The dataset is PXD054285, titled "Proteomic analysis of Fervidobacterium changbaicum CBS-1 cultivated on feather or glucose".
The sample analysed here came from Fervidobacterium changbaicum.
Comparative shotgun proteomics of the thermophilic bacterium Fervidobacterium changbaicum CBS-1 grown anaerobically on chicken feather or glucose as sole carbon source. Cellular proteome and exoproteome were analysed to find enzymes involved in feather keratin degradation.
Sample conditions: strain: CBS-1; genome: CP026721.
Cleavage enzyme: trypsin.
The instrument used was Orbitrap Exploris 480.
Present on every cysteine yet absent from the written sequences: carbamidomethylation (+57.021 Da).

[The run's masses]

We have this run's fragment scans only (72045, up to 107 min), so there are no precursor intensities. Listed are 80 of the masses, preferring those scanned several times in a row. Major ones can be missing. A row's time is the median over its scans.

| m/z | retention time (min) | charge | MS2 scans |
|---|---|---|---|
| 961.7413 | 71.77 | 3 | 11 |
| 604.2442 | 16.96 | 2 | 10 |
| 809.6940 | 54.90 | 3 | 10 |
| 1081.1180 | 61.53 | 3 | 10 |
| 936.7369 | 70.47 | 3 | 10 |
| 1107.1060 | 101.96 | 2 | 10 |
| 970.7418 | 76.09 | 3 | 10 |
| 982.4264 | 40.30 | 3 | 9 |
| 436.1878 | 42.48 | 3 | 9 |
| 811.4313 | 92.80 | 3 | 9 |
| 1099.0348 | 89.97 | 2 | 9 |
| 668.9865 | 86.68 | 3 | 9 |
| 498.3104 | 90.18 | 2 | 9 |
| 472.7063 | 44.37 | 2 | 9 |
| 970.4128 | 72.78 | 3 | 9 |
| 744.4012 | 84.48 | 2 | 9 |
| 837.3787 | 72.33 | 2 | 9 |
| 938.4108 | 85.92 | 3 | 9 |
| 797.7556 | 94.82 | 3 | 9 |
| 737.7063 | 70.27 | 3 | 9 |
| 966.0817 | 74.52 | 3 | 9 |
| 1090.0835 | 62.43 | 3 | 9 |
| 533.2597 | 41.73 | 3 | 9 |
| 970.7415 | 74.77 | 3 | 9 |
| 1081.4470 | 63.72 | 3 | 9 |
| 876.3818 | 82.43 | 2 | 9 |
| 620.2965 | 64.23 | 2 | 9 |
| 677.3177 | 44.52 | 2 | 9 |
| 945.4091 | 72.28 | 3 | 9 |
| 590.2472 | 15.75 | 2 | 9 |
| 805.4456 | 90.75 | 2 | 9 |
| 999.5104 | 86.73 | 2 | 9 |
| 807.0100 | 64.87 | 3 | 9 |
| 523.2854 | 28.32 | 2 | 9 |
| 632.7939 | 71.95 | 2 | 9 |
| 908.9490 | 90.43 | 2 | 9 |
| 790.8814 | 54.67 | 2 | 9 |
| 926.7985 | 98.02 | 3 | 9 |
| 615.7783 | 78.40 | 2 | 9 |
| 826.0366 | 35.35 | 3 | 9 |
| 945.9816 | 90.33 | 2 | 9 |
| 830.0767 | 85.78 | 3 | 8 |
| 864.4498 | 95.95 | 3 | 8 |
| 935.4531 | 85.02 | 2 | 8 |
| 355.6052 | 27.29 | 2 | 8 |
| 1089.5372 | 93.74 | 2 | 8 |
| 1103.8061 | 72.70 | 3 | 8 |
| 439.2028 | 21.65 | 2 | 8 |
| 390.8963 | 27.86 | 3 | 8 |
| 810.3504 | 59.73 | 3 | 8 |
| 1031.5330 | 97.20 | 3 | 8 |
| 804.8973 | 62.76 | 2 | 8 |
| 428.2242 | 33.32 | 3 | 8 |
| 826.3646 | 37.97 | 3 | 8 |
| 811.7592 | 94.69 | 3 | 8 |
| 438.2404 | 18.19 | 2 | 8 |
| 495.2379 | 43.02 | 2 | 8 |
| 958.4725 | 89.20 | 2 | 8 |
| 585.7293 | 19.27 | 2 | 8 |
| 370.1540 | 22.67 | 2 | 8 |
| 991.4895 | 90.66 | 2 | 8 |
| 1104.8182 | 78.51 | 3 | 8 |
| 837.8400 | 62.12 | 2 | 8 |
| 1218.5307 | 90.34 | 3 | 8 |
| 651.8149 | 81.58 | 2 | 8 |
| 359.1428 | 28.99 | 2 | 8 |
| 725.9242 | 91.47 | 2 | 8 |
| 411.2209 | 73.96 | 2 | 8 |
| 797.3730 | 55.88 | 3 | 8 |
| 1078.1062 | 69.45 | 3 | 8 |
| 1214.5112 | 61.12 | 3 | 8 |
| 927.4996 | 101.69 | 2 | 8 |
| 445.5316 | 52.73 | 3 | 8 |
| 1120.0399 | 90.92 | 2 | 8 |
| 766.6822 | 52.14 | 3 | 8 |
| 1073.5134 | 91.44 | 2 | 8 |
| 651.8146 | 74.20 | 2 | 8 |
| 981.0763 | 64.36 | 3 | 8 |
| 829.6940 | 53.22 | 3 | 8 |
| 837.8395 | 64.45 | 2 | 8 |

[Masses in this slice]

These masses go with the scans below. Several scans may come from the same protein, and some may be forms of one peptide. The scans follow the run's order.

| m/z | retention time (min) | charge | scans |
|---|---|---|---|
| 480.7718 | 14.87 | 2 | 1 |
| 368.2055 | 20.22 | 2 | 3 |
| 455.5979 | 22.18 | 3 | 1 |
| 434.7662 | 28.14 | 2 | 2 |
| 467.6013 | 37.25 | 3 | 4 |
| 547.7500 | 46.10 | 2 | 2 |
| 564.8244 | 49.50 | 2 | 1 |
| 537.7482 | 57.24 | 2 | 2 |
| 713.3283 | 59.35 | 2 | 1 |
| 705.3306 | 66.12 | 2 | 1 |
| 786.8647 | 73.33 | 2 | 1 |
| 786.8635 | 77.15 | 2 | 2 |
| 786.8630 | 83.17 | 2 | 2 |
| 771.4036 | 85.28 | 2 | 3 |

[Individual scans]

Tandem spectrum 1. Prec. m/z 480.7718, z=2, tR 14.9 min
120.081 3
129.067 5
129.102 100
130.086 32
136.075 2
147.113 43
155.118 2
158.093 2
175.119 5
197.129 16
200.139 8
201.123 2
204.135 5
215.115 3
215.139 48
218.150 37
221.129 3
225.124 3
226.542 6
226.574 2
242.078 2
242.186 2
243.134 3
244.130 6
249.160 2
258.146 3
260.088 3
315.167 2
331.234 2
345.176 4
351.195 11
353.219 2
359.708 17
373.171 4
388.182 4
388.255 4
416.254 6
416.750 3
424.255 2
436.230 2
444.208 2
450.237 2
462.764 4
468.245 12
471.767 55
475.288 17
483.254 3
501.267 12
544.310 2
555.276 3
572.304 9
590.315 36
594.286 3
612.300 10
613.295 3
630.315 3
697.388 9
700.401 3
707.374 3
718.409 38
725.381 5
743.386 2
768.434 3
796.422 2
Fragment assignments:
y1-H2O: 129.102
y1-NH3: 130.086
y1: 147.113
y2-H2O: 200.139
y2-NH3: 201.123
a2: 215.139
y2: 218.150
b2-H2O: 225.124
DSG-H2O internal: 242.078
IK internal: 242.186
b2: 243.134
KD internal: 244.130
SGI internal: 258.146
DSG internal: 260.088
y3: 331.234
y7-NH3^2: 351.195
b3-H2O: 353.219
y7^2: 359.708
DSGI internal: 373.171
KDSG internal: 388.182
y4: 388.255
y8^2: 416.254
b4-H2O: 468.245
prec-H2O^2: 471.767
y5: 475.288
b5-H2O: 555.276
y6-H2O: 572.304
y6: 590.315
b6-H2O: 612.300
b6: 630.315
y7-H2O: 700.401
y7: 718.409
b7-H2O: 725.381
b8-H2O: 796.422
Peptide matches:
- EIKDSGIAK (prob. 99%)
From: Sugar ABC transporter substrate-binding protein (CBS1_03595, A0ABX5QR18)

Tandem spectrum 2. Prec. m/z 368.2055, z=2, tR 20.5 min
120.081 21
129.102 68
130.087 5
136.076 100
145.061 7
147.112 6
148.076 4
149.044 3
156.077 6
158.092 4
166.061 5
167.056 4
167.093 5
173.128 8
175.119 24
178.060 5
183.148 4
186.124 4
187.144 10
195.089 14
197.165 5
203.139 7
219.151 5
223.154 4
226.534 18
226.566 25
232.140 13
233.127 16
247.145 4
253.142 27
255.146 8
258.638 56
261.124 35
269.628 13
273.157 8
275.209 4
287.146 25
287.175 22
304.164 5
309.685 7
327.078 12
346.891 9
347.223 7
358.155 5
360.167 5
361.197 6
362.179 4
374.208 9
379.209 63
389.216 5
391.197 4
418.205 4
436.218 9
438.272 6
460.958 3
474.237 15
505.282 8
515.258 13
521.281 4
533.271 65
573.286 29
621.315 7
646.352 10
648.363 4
Fragment assignments:
Y immonium: 136.076
b2: 145.061
y2: 203.139
b3-H2O: 255.146
b3: 273.157
PYI internal: 374.208
KPY internal: 389.216
b5-H2O: 515.258
b5: 533.271
b6: 646.352
y6: 648.363
Peptide matches:
- SGKPYIA (prob. 90%)
From: Sugar ABC transporter substrate-binding protein (CBS1_03595, A0ABX5QR18)

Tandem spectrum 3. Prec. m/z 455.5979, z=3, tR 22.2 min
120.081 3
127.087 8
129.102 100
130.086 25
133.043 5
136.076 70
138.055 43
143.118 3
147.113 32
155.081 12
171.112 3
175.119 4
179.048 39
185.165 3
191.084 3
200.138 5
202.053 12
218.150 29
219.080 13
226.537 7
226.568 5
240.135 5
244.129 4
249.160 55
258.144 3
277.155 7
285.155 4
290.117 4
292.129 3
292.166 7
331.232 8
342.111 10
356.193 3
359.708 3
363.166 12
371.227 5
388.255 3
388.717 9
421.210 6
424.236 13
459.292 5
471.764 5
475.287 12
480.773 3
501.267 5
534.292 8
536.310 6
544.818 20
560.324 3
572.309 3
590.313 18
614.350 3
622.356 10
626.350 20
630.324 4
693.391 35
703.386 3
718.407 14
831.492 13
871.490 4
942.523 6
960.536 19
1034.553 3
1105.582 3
Relative to scan 1, this peptide measures about 404.24 Da heavier. Recurring here: scan 1's y1, y2, y3, y4, y5, y6, y7 and y7^2. Moved by the same mass: that scan's b6 to 1034.553 (b9 here).
Fragment assignments:
y1-H2O: 129.102
y1-NH3: 130.086
Y immonium: 136.076
GI-CO internal: 143.118
y1: 147.113
GI internal: 171.112
y2-H2O: 200.138
y2: 218.150
KE-H2O internal: 240.135
KD internal: 244.129
a2: 249.160
KE internal: 258.144
b2: 277.155
YK internal: 292.166
y3: 331.232
y7^2: 359.708
y4-NH3: 371.227
y4: 388.255
YKE internal: 421.210
y9-H2O^2: 471.764
y5: 475.287
y9^2: 480.773
b4: 534.292
y10-NH3^2: 536.310
y10^2: 544.818
y6-H2O: 572.309
y6: 590.313
y11^2: 626.350
y7: 718.407
y8: 831.492
y9-H2O: 942.523
y9: 960.536
b9: 1034.553
Peptide matches:
- LYKEIKDSGIAK (prob. 99%)
From: Sugar ABC transporter substrate-binding protein (CBS1_03595, A0ABX5QR18)
Probable second peptide in the scan: AM(ox)AYQIAK, 2+, precursor 456.24. Ions: b2 219.080, b3 290.117, y4 459.292, y5 622.356, y6 693.391

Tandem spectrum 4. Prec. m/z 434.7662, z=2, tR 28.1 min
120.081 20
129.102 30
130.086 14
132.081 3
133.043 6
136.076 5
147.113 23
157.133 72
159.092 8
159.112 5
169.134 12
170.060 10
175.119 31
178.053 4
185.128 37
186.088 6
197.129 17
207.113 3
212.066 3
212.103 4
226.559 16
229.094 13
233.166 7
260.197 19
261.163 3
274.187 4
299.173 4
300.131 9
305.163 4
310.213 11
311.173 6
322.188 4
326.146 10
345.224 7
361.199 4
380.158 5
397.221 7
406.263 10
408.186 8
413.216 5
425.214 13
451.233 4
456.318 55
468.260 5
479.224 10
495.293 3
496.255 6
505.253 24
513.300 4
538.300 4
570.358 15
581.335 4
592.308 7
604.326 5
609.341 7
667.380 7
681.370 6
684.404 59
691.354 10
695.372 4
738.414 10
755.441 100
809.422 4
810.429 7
Fragment assignments:
y1-H2O: 129.102
y1-NH3: 130.086
y1: 147.113
a2: 157.133
PV-CO internal: 169.134
b2: 185.128
AN internal: 186.088
PV internal: 197.129
NP internal: 212.103
NN internal: 229.094
y2: 260.197
b3: 299.173
ANN internal: 300.131
PVL internal: 310.213
NPV internal: 311.173
NNP internal: 326.146
b4: 413.216
NNPV internal: 425.214
y4: 456.318
y5: 570.358
b6-NH3: 592.308
b6: 609.341
y6-NH3: 667.380
y6: 684.404
y7-NH3: 738.414
y7: 755.441
Peptide matches:
- IANNPVLK (prob. 99%)
From: Sugar ABC transporter substrate-binding protein (CBS1_03595, A0ABX5QR18)

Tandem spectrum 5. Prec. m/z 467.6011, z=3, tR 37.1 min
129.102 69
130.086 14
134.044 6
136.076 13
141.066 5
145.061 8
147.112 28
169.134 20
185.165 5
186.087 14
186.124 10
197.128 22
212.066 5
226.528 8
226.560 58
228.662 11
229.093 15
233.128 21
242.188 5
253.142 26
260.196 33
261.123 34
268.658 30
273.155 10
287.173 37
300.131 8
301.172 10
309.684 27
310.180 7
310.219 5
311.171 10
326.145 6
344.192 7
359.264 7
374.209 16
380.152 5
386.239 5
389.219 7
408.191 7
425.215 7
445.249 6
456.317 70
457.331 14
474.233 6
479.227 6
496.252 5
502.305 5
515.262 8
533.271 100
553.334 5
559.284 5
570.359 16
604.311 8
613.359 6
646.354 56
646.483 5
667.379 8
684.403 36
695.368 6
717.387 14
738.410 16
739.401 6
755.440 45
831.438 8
Against scan 4, this peptide measures about 532.26 Da heavier. Recurring here: that scan's y1, y2, y4, y5, y6 and y7. Shifted by that mass: that scan's b2 to 717.387 (b7 here), b3 to 831.438 (b8 here).
Fragment assignments:
y1-H2O: 129.102
y1-NH3: 130.086
Y immonium: 136.076
b2: 145.061
y1: 147.112
PV-CO internal: 169.134
AN internal: 186.087
GK internal: 186.124
PV internal: 197.128
y4^2: 228.662
NN internal: 229.093
PY-CO internal: 233.128
y2-H2O: 242.188
y2: 260.196
PY internal: 261.123
b3: 273.155
ANN internal: 300.131
NPV internal: 311.171
NNP internal: 326.145
y3: 359.264
PYI internal: 374.209
KPY internal: 389.219
NNPV internal: 425.215
y4: 456.317
KPYI internal: 502.305
b5-H2O: 515.262
b5: 533.271
y5-NH3: 553.334
PYIAN internal: 559.284
y5: 570.359
b6: 646.354
y6-NH3: 667.379
y6: 684.403
b7: 717.387
y7-NH3: 738.410
y7: 755.440
b8: 831.438
Peptide matches:
- SGKPYIANNPVLK (prob. 99%)
From: Sugar ABC transporter substrate-binding protein (CBS1_03595, A0ABX5QR18)

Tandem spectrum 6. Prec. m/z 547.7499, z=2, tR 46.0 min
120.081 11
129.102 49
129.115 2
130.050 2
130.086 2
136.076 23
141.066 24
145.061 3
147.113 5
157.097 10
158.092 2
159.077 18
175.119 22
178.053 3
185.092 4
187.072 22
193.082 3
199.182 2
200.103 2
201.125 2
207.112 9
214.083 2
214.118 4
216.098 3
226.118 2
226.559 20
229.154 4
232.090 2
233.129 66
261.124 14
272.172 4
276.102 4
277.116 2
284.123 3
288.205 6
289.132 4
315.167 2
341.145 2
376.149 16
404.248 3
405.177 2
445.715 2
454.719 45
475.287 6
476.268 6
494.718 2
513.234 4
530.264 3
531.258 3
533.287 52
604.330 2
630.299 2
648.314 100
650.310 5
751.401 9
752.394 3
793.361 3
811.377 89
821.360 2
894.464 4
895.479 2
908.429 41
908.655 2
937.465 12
Fragment assignments:
R immonium: 129.115
Y immonium: 136.076
y1-NH3: 158.092
a2: 159.077
y1: 175.119
b2: 187.072
PY-CO internal: 233.129
PY internal: 261.124
b3: 284.123
y2-NH3: 289.132
DPY internal: 376.149
y8-H2O^2: 445.715
y8^2: 454.719
y4: 476.268
y5: 533.287
y6-H2O: 630.299
y6: 648.314
y7-H2O: 793.361
y7: 811.377
y8: 908.429
Peptide matches:
- ADPYDGGLMR (prob. 99%)
From: Sugar ABC transporter substrate-binding protein (CBS1_03595, A0ABX5QR18)

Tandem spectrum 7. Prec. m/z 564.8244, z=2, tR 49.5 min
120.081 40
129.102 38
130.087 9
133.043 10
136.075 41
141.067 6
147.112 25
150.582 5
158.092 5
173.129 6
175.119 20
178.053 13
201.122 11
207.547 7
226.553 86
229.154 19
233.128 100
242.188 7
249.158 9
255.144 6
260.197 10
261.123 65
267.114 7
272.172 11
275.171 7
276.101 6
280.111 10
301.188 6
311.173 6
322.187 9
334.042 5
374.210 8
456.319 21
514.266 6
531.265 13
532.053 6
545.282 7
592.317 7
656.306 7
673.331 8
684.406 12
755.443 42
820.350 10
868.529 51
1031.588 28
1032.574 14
Against scan 4, this peptide measures about 260.12 Da heavier. Shared peaks include that scan's y1, y2, y4, y6 and y7. Moved by the same mass: that scan's b4 to 673.331 (b6 here).
Fragment assignments:
y1-H2O: 129.102
y1-NH3: 130.087
Y immonium: 136.075
y1: 147.112
a2: 233.128
y2-H2O: 242.188
y2: 260.197
b2: 261.123
NPV internal: 311.173
b3: 374.210
y4: 456.319
b6-NH3: 656.306
b6: 673.331
y6: 684.406
y7: 755.443
y8: 868.529
y9: 1031.588
Peptide matches:
- PYIANNPVLK (prob. 99%)
From: Sugar ABC transporter substrate-binding protein (CBS1_03595, A0ABX5QR18)

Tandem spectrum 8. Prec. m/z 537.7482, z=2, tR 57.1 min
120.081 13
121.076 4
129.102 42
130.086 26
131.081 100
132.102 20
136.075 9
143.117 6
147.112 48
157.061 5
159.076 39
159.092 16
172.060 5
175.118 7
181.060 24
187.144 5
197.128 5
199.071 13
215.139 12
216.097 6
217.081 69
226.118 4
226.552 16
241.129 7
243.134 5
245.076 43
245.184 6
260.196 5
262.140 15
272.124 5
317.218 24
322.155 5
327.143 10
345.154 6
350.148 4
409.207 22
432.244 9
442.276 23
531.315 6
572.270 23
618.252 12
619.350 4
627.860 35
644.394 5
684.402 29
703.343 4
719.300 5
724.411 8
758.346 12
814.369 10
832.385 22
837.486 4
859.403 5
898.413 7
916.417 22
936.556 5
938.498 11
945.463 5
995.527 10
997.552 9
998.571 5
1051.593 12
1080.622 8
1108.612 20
Fragment assignments:
F immonium: 120.081
y1-H2O: 129.102
y1-NH3: 130.086
a2: 131.081
Y immonium: 136.075
y1: 147.112
b2: 159.076
W immonium: 159.092
b3: 216.097
y2: 262.140
GTW-H2O internal: 327.143
GTW internal: 345.154
y3: 409.207
y4: 572.270
y5: 758.346
y6: 859.403
y7-H2O: 898.413
y7: 916.417
Peptide matches:
- SAGTWYFDK (prob. 99%)
From: Sugar ABC transporter substrate-binding protein (CBS1_03595, A0ABX5QR18)

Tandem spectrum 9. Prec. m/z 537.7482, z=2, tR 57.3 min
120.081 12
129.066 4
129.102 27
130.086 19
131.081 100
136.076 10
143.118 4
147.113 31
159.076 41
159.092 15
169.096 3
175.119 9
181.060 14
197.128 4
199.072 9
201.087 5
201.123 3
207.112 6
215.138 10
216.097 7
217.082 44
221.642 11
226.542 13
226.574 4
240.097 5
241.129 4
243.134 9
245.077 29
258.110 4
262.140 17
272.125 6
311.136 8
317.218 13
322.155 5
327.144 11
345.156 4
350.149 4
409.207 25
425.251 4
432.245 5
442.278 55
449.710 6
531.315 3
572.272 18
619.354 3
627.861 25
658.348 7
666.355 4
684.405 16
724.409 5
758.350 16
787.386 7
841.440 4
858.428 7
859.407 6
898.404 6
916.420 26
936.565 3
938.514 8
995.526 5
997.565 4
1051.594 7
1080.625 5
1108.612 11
The same precursor as scan 8 and at about the same time. The peaks in common include that scan's b2, b3, y1, y2, y3, y4, y5 and y7.
Fragment assignments:
F immonium: 120.081
AG internal: 129.066
y1-H2O: 129.102
y1-NH3: 130.086
a2: 131.081
Y immonium: 136.076
y1: 147.113
b2: 159.076
W immonium: 159.092
b3: 216.097
y2: 262.140
WY-CO internal: 322.155
GTW-H2O internal: 327.144
GTW internal: 345.156
WY internal: 350.149
y3: 409.207
y7-H2O^2: 449.710
y4: 572.272
y5: 758.350
y7-H2O: 898.404
y7: 916.420
Peptide matches:
- SAGTWYFDK (prob. 99%)
From: Sugar ABC transporter substrate-binding protein (CBS1_03595, A0ABX5QR18)

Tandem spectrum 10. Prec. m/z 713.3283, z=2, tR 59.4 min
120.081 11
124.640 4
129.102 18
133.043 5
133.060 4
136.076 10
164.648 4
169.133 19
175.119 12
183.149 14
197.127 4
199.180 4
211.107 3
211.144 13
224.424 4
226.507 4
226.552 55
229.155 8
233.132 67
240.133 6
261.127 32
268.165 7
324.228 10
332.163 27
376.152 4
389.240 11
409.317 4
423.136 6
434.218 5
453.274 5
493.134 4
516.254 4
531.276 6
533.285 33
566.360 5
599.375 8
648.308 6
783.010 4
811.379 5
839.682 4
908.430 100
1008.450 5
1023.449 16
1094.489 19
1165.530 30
Compared with scan 6, the neutral mass is about 331.16 Da heavier. Shared peaks include scan 6's y1, y5, y6, y7 and y8.
Fragment assignments:
Y immonium: 136.076
y1: 175.119
b2-CH4SO: 197.127
a2: 233.132
b2: 261.127
b3-CH4SO: 268.165
b3: 332.163
DPY internal: 376.152
y5-NH3: 516.254
y5: 533.285
y6: 648.308
y7: 811.379
y8: 908.430
y9: 1023.449
y10: 1094.489
y11: 1165.530
Peptide matches:
- M(ox)IAADPYDGGLMR (prob. 99%)
From: Sugar ABC transporter substrate-binding protein (CBS1_03595, A0ABX5QR18)

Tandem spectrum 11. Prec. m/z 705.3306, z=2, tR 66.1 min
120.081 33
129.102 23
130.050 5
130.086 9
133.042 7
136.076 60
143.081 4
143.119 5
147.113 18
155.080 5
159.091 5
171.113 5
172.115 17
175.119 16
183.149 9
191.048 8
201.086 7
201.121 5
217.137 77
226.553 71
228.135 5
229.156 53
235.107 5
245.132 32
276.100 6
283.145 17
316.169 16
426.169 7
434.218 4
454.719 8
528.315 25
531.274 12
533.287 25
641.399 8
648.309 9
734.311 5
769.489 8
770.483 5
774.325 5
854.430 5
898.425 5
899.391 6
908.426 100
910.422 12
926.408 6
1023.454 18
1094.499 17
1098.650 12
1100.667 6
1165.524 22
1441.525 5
Against scan 10, this peptide measures about 16.00 Da lighter. The peaks in common include scan 10's y1, y5, y6, y8, y9, y10 and y11. Shifted by that mass: that scan's b2 to 245.132, b3 to 316.169.
Fragment assignments:
Y immonium: 136.076
AA internal: 143.081
GL-CO internal: 143.119
GL internal: 171.113
y1: 175.119
a2: 217.137
GGL internal: 228.135
b2: 245.132
b3: 316.169
y8^2: 454.719
y5: 533.287
y6: 648.309
y8: 908.426
y9: 1023.454
y10: 1094.499
y11: 1165.524
Peptide matches:
- MIAADPYDGGLMR (prob. 99%)
From: Sugar ABC transporter substrate-binding protein (CBS1_03595, A0ABX5QR18)

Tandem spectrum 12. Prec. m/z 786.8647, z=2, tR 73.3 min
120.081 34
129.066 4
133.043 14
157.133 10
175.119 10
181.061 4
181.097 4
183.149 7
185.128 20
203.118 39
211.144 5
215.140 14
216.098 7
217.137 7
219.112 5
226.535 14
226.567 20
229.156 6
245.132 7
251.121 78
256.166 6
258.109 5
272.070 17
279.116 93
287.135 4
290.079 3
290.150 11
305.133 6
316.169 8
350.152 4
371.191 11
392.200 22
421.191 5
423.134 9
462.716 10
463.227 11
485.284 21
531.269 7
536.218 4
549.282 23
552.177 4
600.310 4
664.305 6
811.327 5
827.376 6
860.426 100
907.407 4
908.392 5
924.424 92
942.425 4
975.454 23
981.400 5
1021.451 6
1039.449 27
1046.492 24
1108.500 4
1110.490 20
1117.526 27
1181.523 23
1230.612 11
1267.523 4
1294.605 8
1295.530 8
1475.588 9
Fragment assignments:
F immonium: 120.081
IA-CO internal: 157.133
y1: 175.119
IA internal: 185.128
MI-CO internal: 217.137
MI internal: 245.132
a2: 251.121
IAA internal: 256.166
AAD internal: 258.109
b2: 279.116
MIA internal: 316.169
IAAD internal: 371.191
b3: 392.200
y8^2: 462.716
y5-CH4SO: 485.284
y5: 549.282
y6-CH4SO: 600.310
y6: 664.305
y7: 827.376
y8-CH4SO: 860.426
y8: 924.424
y9-CH4SO: 975.454
y9: 1039.449
y10-CH4SO: 1046.492
y10: 1110.490
y11-CH4SO: 1117.526
y11: 1181.523
y12-CH4SO: 1230.612
y12: 1294.605
Peptide matches:
- FMIAADPYDGGLM(ox)R (prob. 99%)
From: Sugar ABC transporter substrate-binding protein (CBS1_03595, A0ABX5QR18)

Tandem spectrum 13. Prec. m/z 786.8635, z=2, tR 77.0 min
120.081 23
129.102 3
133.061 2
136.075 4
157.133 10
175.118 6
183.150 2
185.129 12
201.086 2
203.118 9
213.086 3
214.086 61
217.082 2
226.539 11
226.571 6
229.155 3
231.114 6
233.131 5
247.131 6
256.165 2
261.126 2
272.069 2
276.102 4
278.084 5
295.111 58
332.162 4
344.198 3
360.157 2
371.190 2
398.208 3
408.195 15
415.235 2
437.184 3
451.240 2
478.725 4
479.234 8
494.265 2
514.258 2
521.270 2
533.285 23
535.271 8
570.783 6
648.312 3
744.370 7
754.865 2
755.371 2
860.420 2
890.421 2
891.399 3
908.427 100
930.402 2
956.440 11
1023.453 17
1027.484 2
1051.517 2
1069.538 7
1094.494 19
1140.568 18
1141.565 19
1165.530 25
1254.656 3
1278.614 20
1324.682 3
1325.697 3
Compared with scan 10, the neutral mass is about 147.07 Da heavier. The peaks in common include that scan's y1, y5, y6, y8, y9, y10 and y11. Moved by the same mass: scan 10's b2 to 408.195 (b3 here), b3 to 479.234 (b4 here).
Fragment assignments:
F immonium: 120.081
Y immonium: 136.075
IA-CO internal: 157.133
y1: 175.118
IA internal: 185.129
DP internal: 213.086
b2-CH4SO: 231.114
M(ox)I-CO internal: 233.131
IAA internal: 256.165
M(ox)I internal: 261.126
b2: 295.111
M(ox)IA internal: 332.162
b3-CH4SO: 344.198
IAAD internal: 371.190
b3: 408.195
b4-CH4SO: 415.235
a4: 451.240
b4: 479.234
y5: 533.285
y6: 648.312
prec-CH4SO^2: 754.865
prec-CH4SO^2 M+1: 755.371
y8-H2O: 890.421
y8-NH3: 891.399
y8: 908.427
y9: 1023.453
y10: 1094.494
y11: 1165.530
y12: 1278.614
Peptide matches:
- FM(ox)IAADPYDGGLMR (prob. 99%)
From: Sugar ABC transporter substrate-binding protein (CBS1_03595, A0ABX5QR18)

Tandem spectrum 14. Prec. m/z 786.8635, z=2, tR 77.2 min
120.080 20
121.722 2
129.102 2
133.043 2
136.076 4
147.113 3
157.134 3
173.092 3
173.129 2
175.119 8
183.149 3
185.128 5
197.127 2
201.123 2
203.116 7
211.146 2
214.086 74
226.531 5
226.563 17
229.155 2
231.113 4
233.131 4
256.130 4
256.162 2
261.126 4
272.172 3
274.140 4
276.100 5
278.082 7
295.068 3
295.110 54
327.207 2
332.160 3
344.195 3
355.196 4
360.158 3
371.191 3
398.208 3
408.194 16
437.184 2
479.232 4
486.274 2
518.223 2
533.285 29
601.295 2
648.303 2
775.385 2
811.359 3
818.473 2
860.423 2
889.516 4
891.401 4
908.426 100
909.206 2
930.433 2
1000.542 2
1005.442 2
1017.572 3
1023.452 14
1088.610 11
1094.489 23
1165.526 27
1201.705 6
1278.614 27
The same precursor as scan 13 and at about the same time. The peaks in common include scan 13's b4, y1, y5, y8, y9, y10, y11 and y12.
Fragment assignments:
F immonium: 120.080
Y immonium: 136.076
IA-CO internal: 157.134
y1: 175.119
IA internal: 185.128
b2-CH4SO: 231.113
M(ox)I-CO internal: 233.131
IAA internal: 256.162
M(ox)I internal: 261.126
b2: 295.110
M(ox)IA internal: 332.160
b3-CH4SO: 344.195
IAAD internal: 371.191
b3: 408.194
b4: 479.232
y5: 533.285
b6-CH4SO: 601.295
y8-NH3: 891.401
y8: 908.426
y9-H2O: 1005.442
y9: 1023.452
y10: 1094.489
y11: 1165.526
y12: 1278.614
Peptide matches:
- FM(ox)IAADPYDGGLMR (prob. 99%)
From: Sugar ABC transporter substrate-binding protein (CBS1_03595, A0ABX5QR18)

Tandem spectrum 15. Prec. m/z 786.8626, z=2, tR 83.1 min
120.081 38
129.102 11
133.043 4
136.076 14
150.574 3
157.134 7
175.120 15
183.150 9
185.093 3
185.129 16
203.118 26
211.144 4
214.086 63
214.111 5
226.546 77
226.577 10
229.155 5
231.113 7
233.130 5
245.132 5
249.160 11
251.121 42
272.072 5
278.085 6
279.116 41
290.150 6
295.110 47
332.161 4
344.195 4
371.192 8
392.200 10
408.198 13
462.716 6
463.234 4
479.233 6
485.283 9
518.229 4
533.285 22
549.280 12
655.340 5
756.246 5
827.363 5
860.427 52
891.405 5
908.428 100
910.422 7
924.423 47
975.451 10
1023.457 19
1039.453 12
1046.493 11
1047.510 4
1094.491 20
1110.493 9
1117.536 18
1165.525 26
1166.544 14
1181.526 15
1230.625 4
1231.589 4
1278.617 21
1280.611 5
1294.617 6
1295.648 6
The same precursor as scan 13, but 6 min later. Shared peaks include scan 13's b4, y1, y5, y8, y9, y10, y11 and y12.
Fragment assignments:
F immonium: 120.081
Y immonium: 136.076
y1: 175.120
b2-CH4SO: 231.113
b2: 295.110
M(ox)IA internal: 332.161
b3-CH4SO: 344.195
IAAD internal: 371.192
b3: 408.198
b4: 479.233
y5: 533.285
y8-NH3: 891.405
y8: 908.428
y9: 1023.457
y10: 1094.491
y11: 1165.525
y12: 1278.617
Peptide matches:
- FM(ox)IAADPYDGGLMR (prob. 95%)
From: Sugar ABC transporter substrate-binding protein (CBS1_03595, A0ABX5QR18)

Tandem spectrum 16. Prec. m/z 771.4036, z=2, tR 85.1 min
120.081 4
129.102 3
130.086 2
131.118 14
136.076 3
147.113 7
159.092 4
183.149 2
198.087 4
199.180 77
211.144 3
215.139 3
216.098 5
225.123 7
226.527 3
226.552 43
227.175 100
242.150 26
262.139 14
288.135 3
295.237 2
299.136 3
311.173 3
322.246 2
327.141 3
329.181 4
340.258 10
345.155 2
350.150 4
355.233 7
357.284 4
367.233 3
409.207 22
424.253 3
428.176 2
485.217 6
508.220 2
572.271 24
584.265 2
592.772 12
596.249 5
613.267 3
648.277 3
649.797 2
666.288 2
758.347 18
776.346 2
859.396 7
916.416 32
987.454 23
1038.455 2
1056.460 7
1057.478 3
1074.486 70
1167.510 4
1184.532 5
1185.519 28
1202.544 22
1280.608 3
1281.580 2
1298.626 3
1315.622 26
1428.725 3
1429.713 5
Relative to scan 8, this peptide measures about 467.31 Da heavier. The peaks in common include that scan's y1, y2, y3, y4, y5, y6 and y7.
Fragment assignments:
F immonium: 120.081
y1-H2O: 129.102
y1-NH3: 130.086
Y immonium: 136.076
y1: 147.113
W immonium: 159.092
QS-H2O internal: 198.087
a2: 199.180
QS internal: 216.098
b2: 227.175
LQ internal: 242.150
y2: 262.139
TW internal: 288.135
LQS-H2O internal: 311.173
b3-H2O: 322.246
LQS internal: 329.181
b3: 340.258
GTW internal: 345.155
WY internal: 350.150
LLQ internal: 355.233
y3: 409.207
GTWY internal: 508.220
y4: 572.271
y10-H2O^2: 592.772
y5: 758.347
y6: 859.396
y7: 916.416
y8: 987.454
y9: 1074.486
y10-H2O: 1184.532
y10-NH3: 1185.519
y10: 1202.544
y11: 1315.622
Peptide matches:
- ILLQSAGTWYFDK (prob. 99%)
From: Sugar ABC transporter substrate-binding protein (CBS1_03595, A0ABX5QR18)

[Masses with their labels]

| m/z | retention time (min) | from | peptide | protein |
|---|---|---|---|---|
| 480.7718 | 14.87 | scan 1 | EIKDSGIAK | Sugar ABC transporter substrate-binding protein (A0ABX5QR18) |
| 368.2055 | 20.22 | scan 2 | SGKPYIA | Sugar ABC transporter substrate-binding protein (A0ABX5QR18) |
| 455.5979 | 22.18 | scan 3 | LYKEIKDSGIAK | Sugar ABC transporter substrate-binding protein (A0ABX5QR18) |
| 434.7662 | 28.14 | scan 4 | IANNPVLK | Sugar ABC transporter substrate-binding protein (A0ABX5QR18) |
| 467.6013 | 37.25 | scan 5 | SGKPYIANNPVLK | Sugar ABC transporter substrate-binding protein (A0ABX5QR18) |
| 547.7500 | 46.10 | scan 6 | ADPYDGGLMR | Sugar ABC transporter substrate-binding protein (A0ABX5QR18) |
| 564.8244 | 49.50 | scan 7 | PYIANNPVLK | Sugar ABC transporter substrate-binding protein (A0ABX5QR18) |
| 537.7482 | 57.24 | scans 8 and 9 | SAGTWYFDK | Sugar ABC transporter substrate-binding protein (A0ABX5QR18) |
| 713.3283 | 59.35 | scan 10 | M(ox)IAADPYDGGLMR | Sugar ABC transporter substrate-binding protein (A0ABX5QR18) |
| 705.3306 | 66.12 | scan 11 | MIAADPYDGGLMR | Sugar ABC transporter substrate-binding protein (A0ABX5QR18) |
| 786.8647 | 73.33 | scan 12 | FMIAADPYDGGLM(ox)R | Sugar ABC transporter substrate-binding protein (A0ABX5QR18) |
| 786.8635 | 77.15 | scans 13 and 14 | FM(ox)IAADPYDGGLMR | Sugar ABC transporter substrate-binding protein (A0ABX5QR18) |
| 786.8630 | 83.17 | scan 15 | FM(ox)IAADPYDGGLMR | Sugar ABC transporter substrate-binding protein (A0ABX5QR18) |
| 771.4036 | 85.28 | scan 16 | ILLQSAGTWYFDK | Sugar ABC transporter substrate-binding protein (A0ABX5QR18) |

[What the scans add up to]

- Scans 1, 2, 3, 4, 5, 6, 7, 8, 9, 10, 11, 12, 13, 14, 15 and 16: 11 peptides of Sugar ABC transporter substrate-binding protein (CBS1_03595, A0ABX5QR18). These scans cover residues 182-221 and 226-237 of its 419 residues.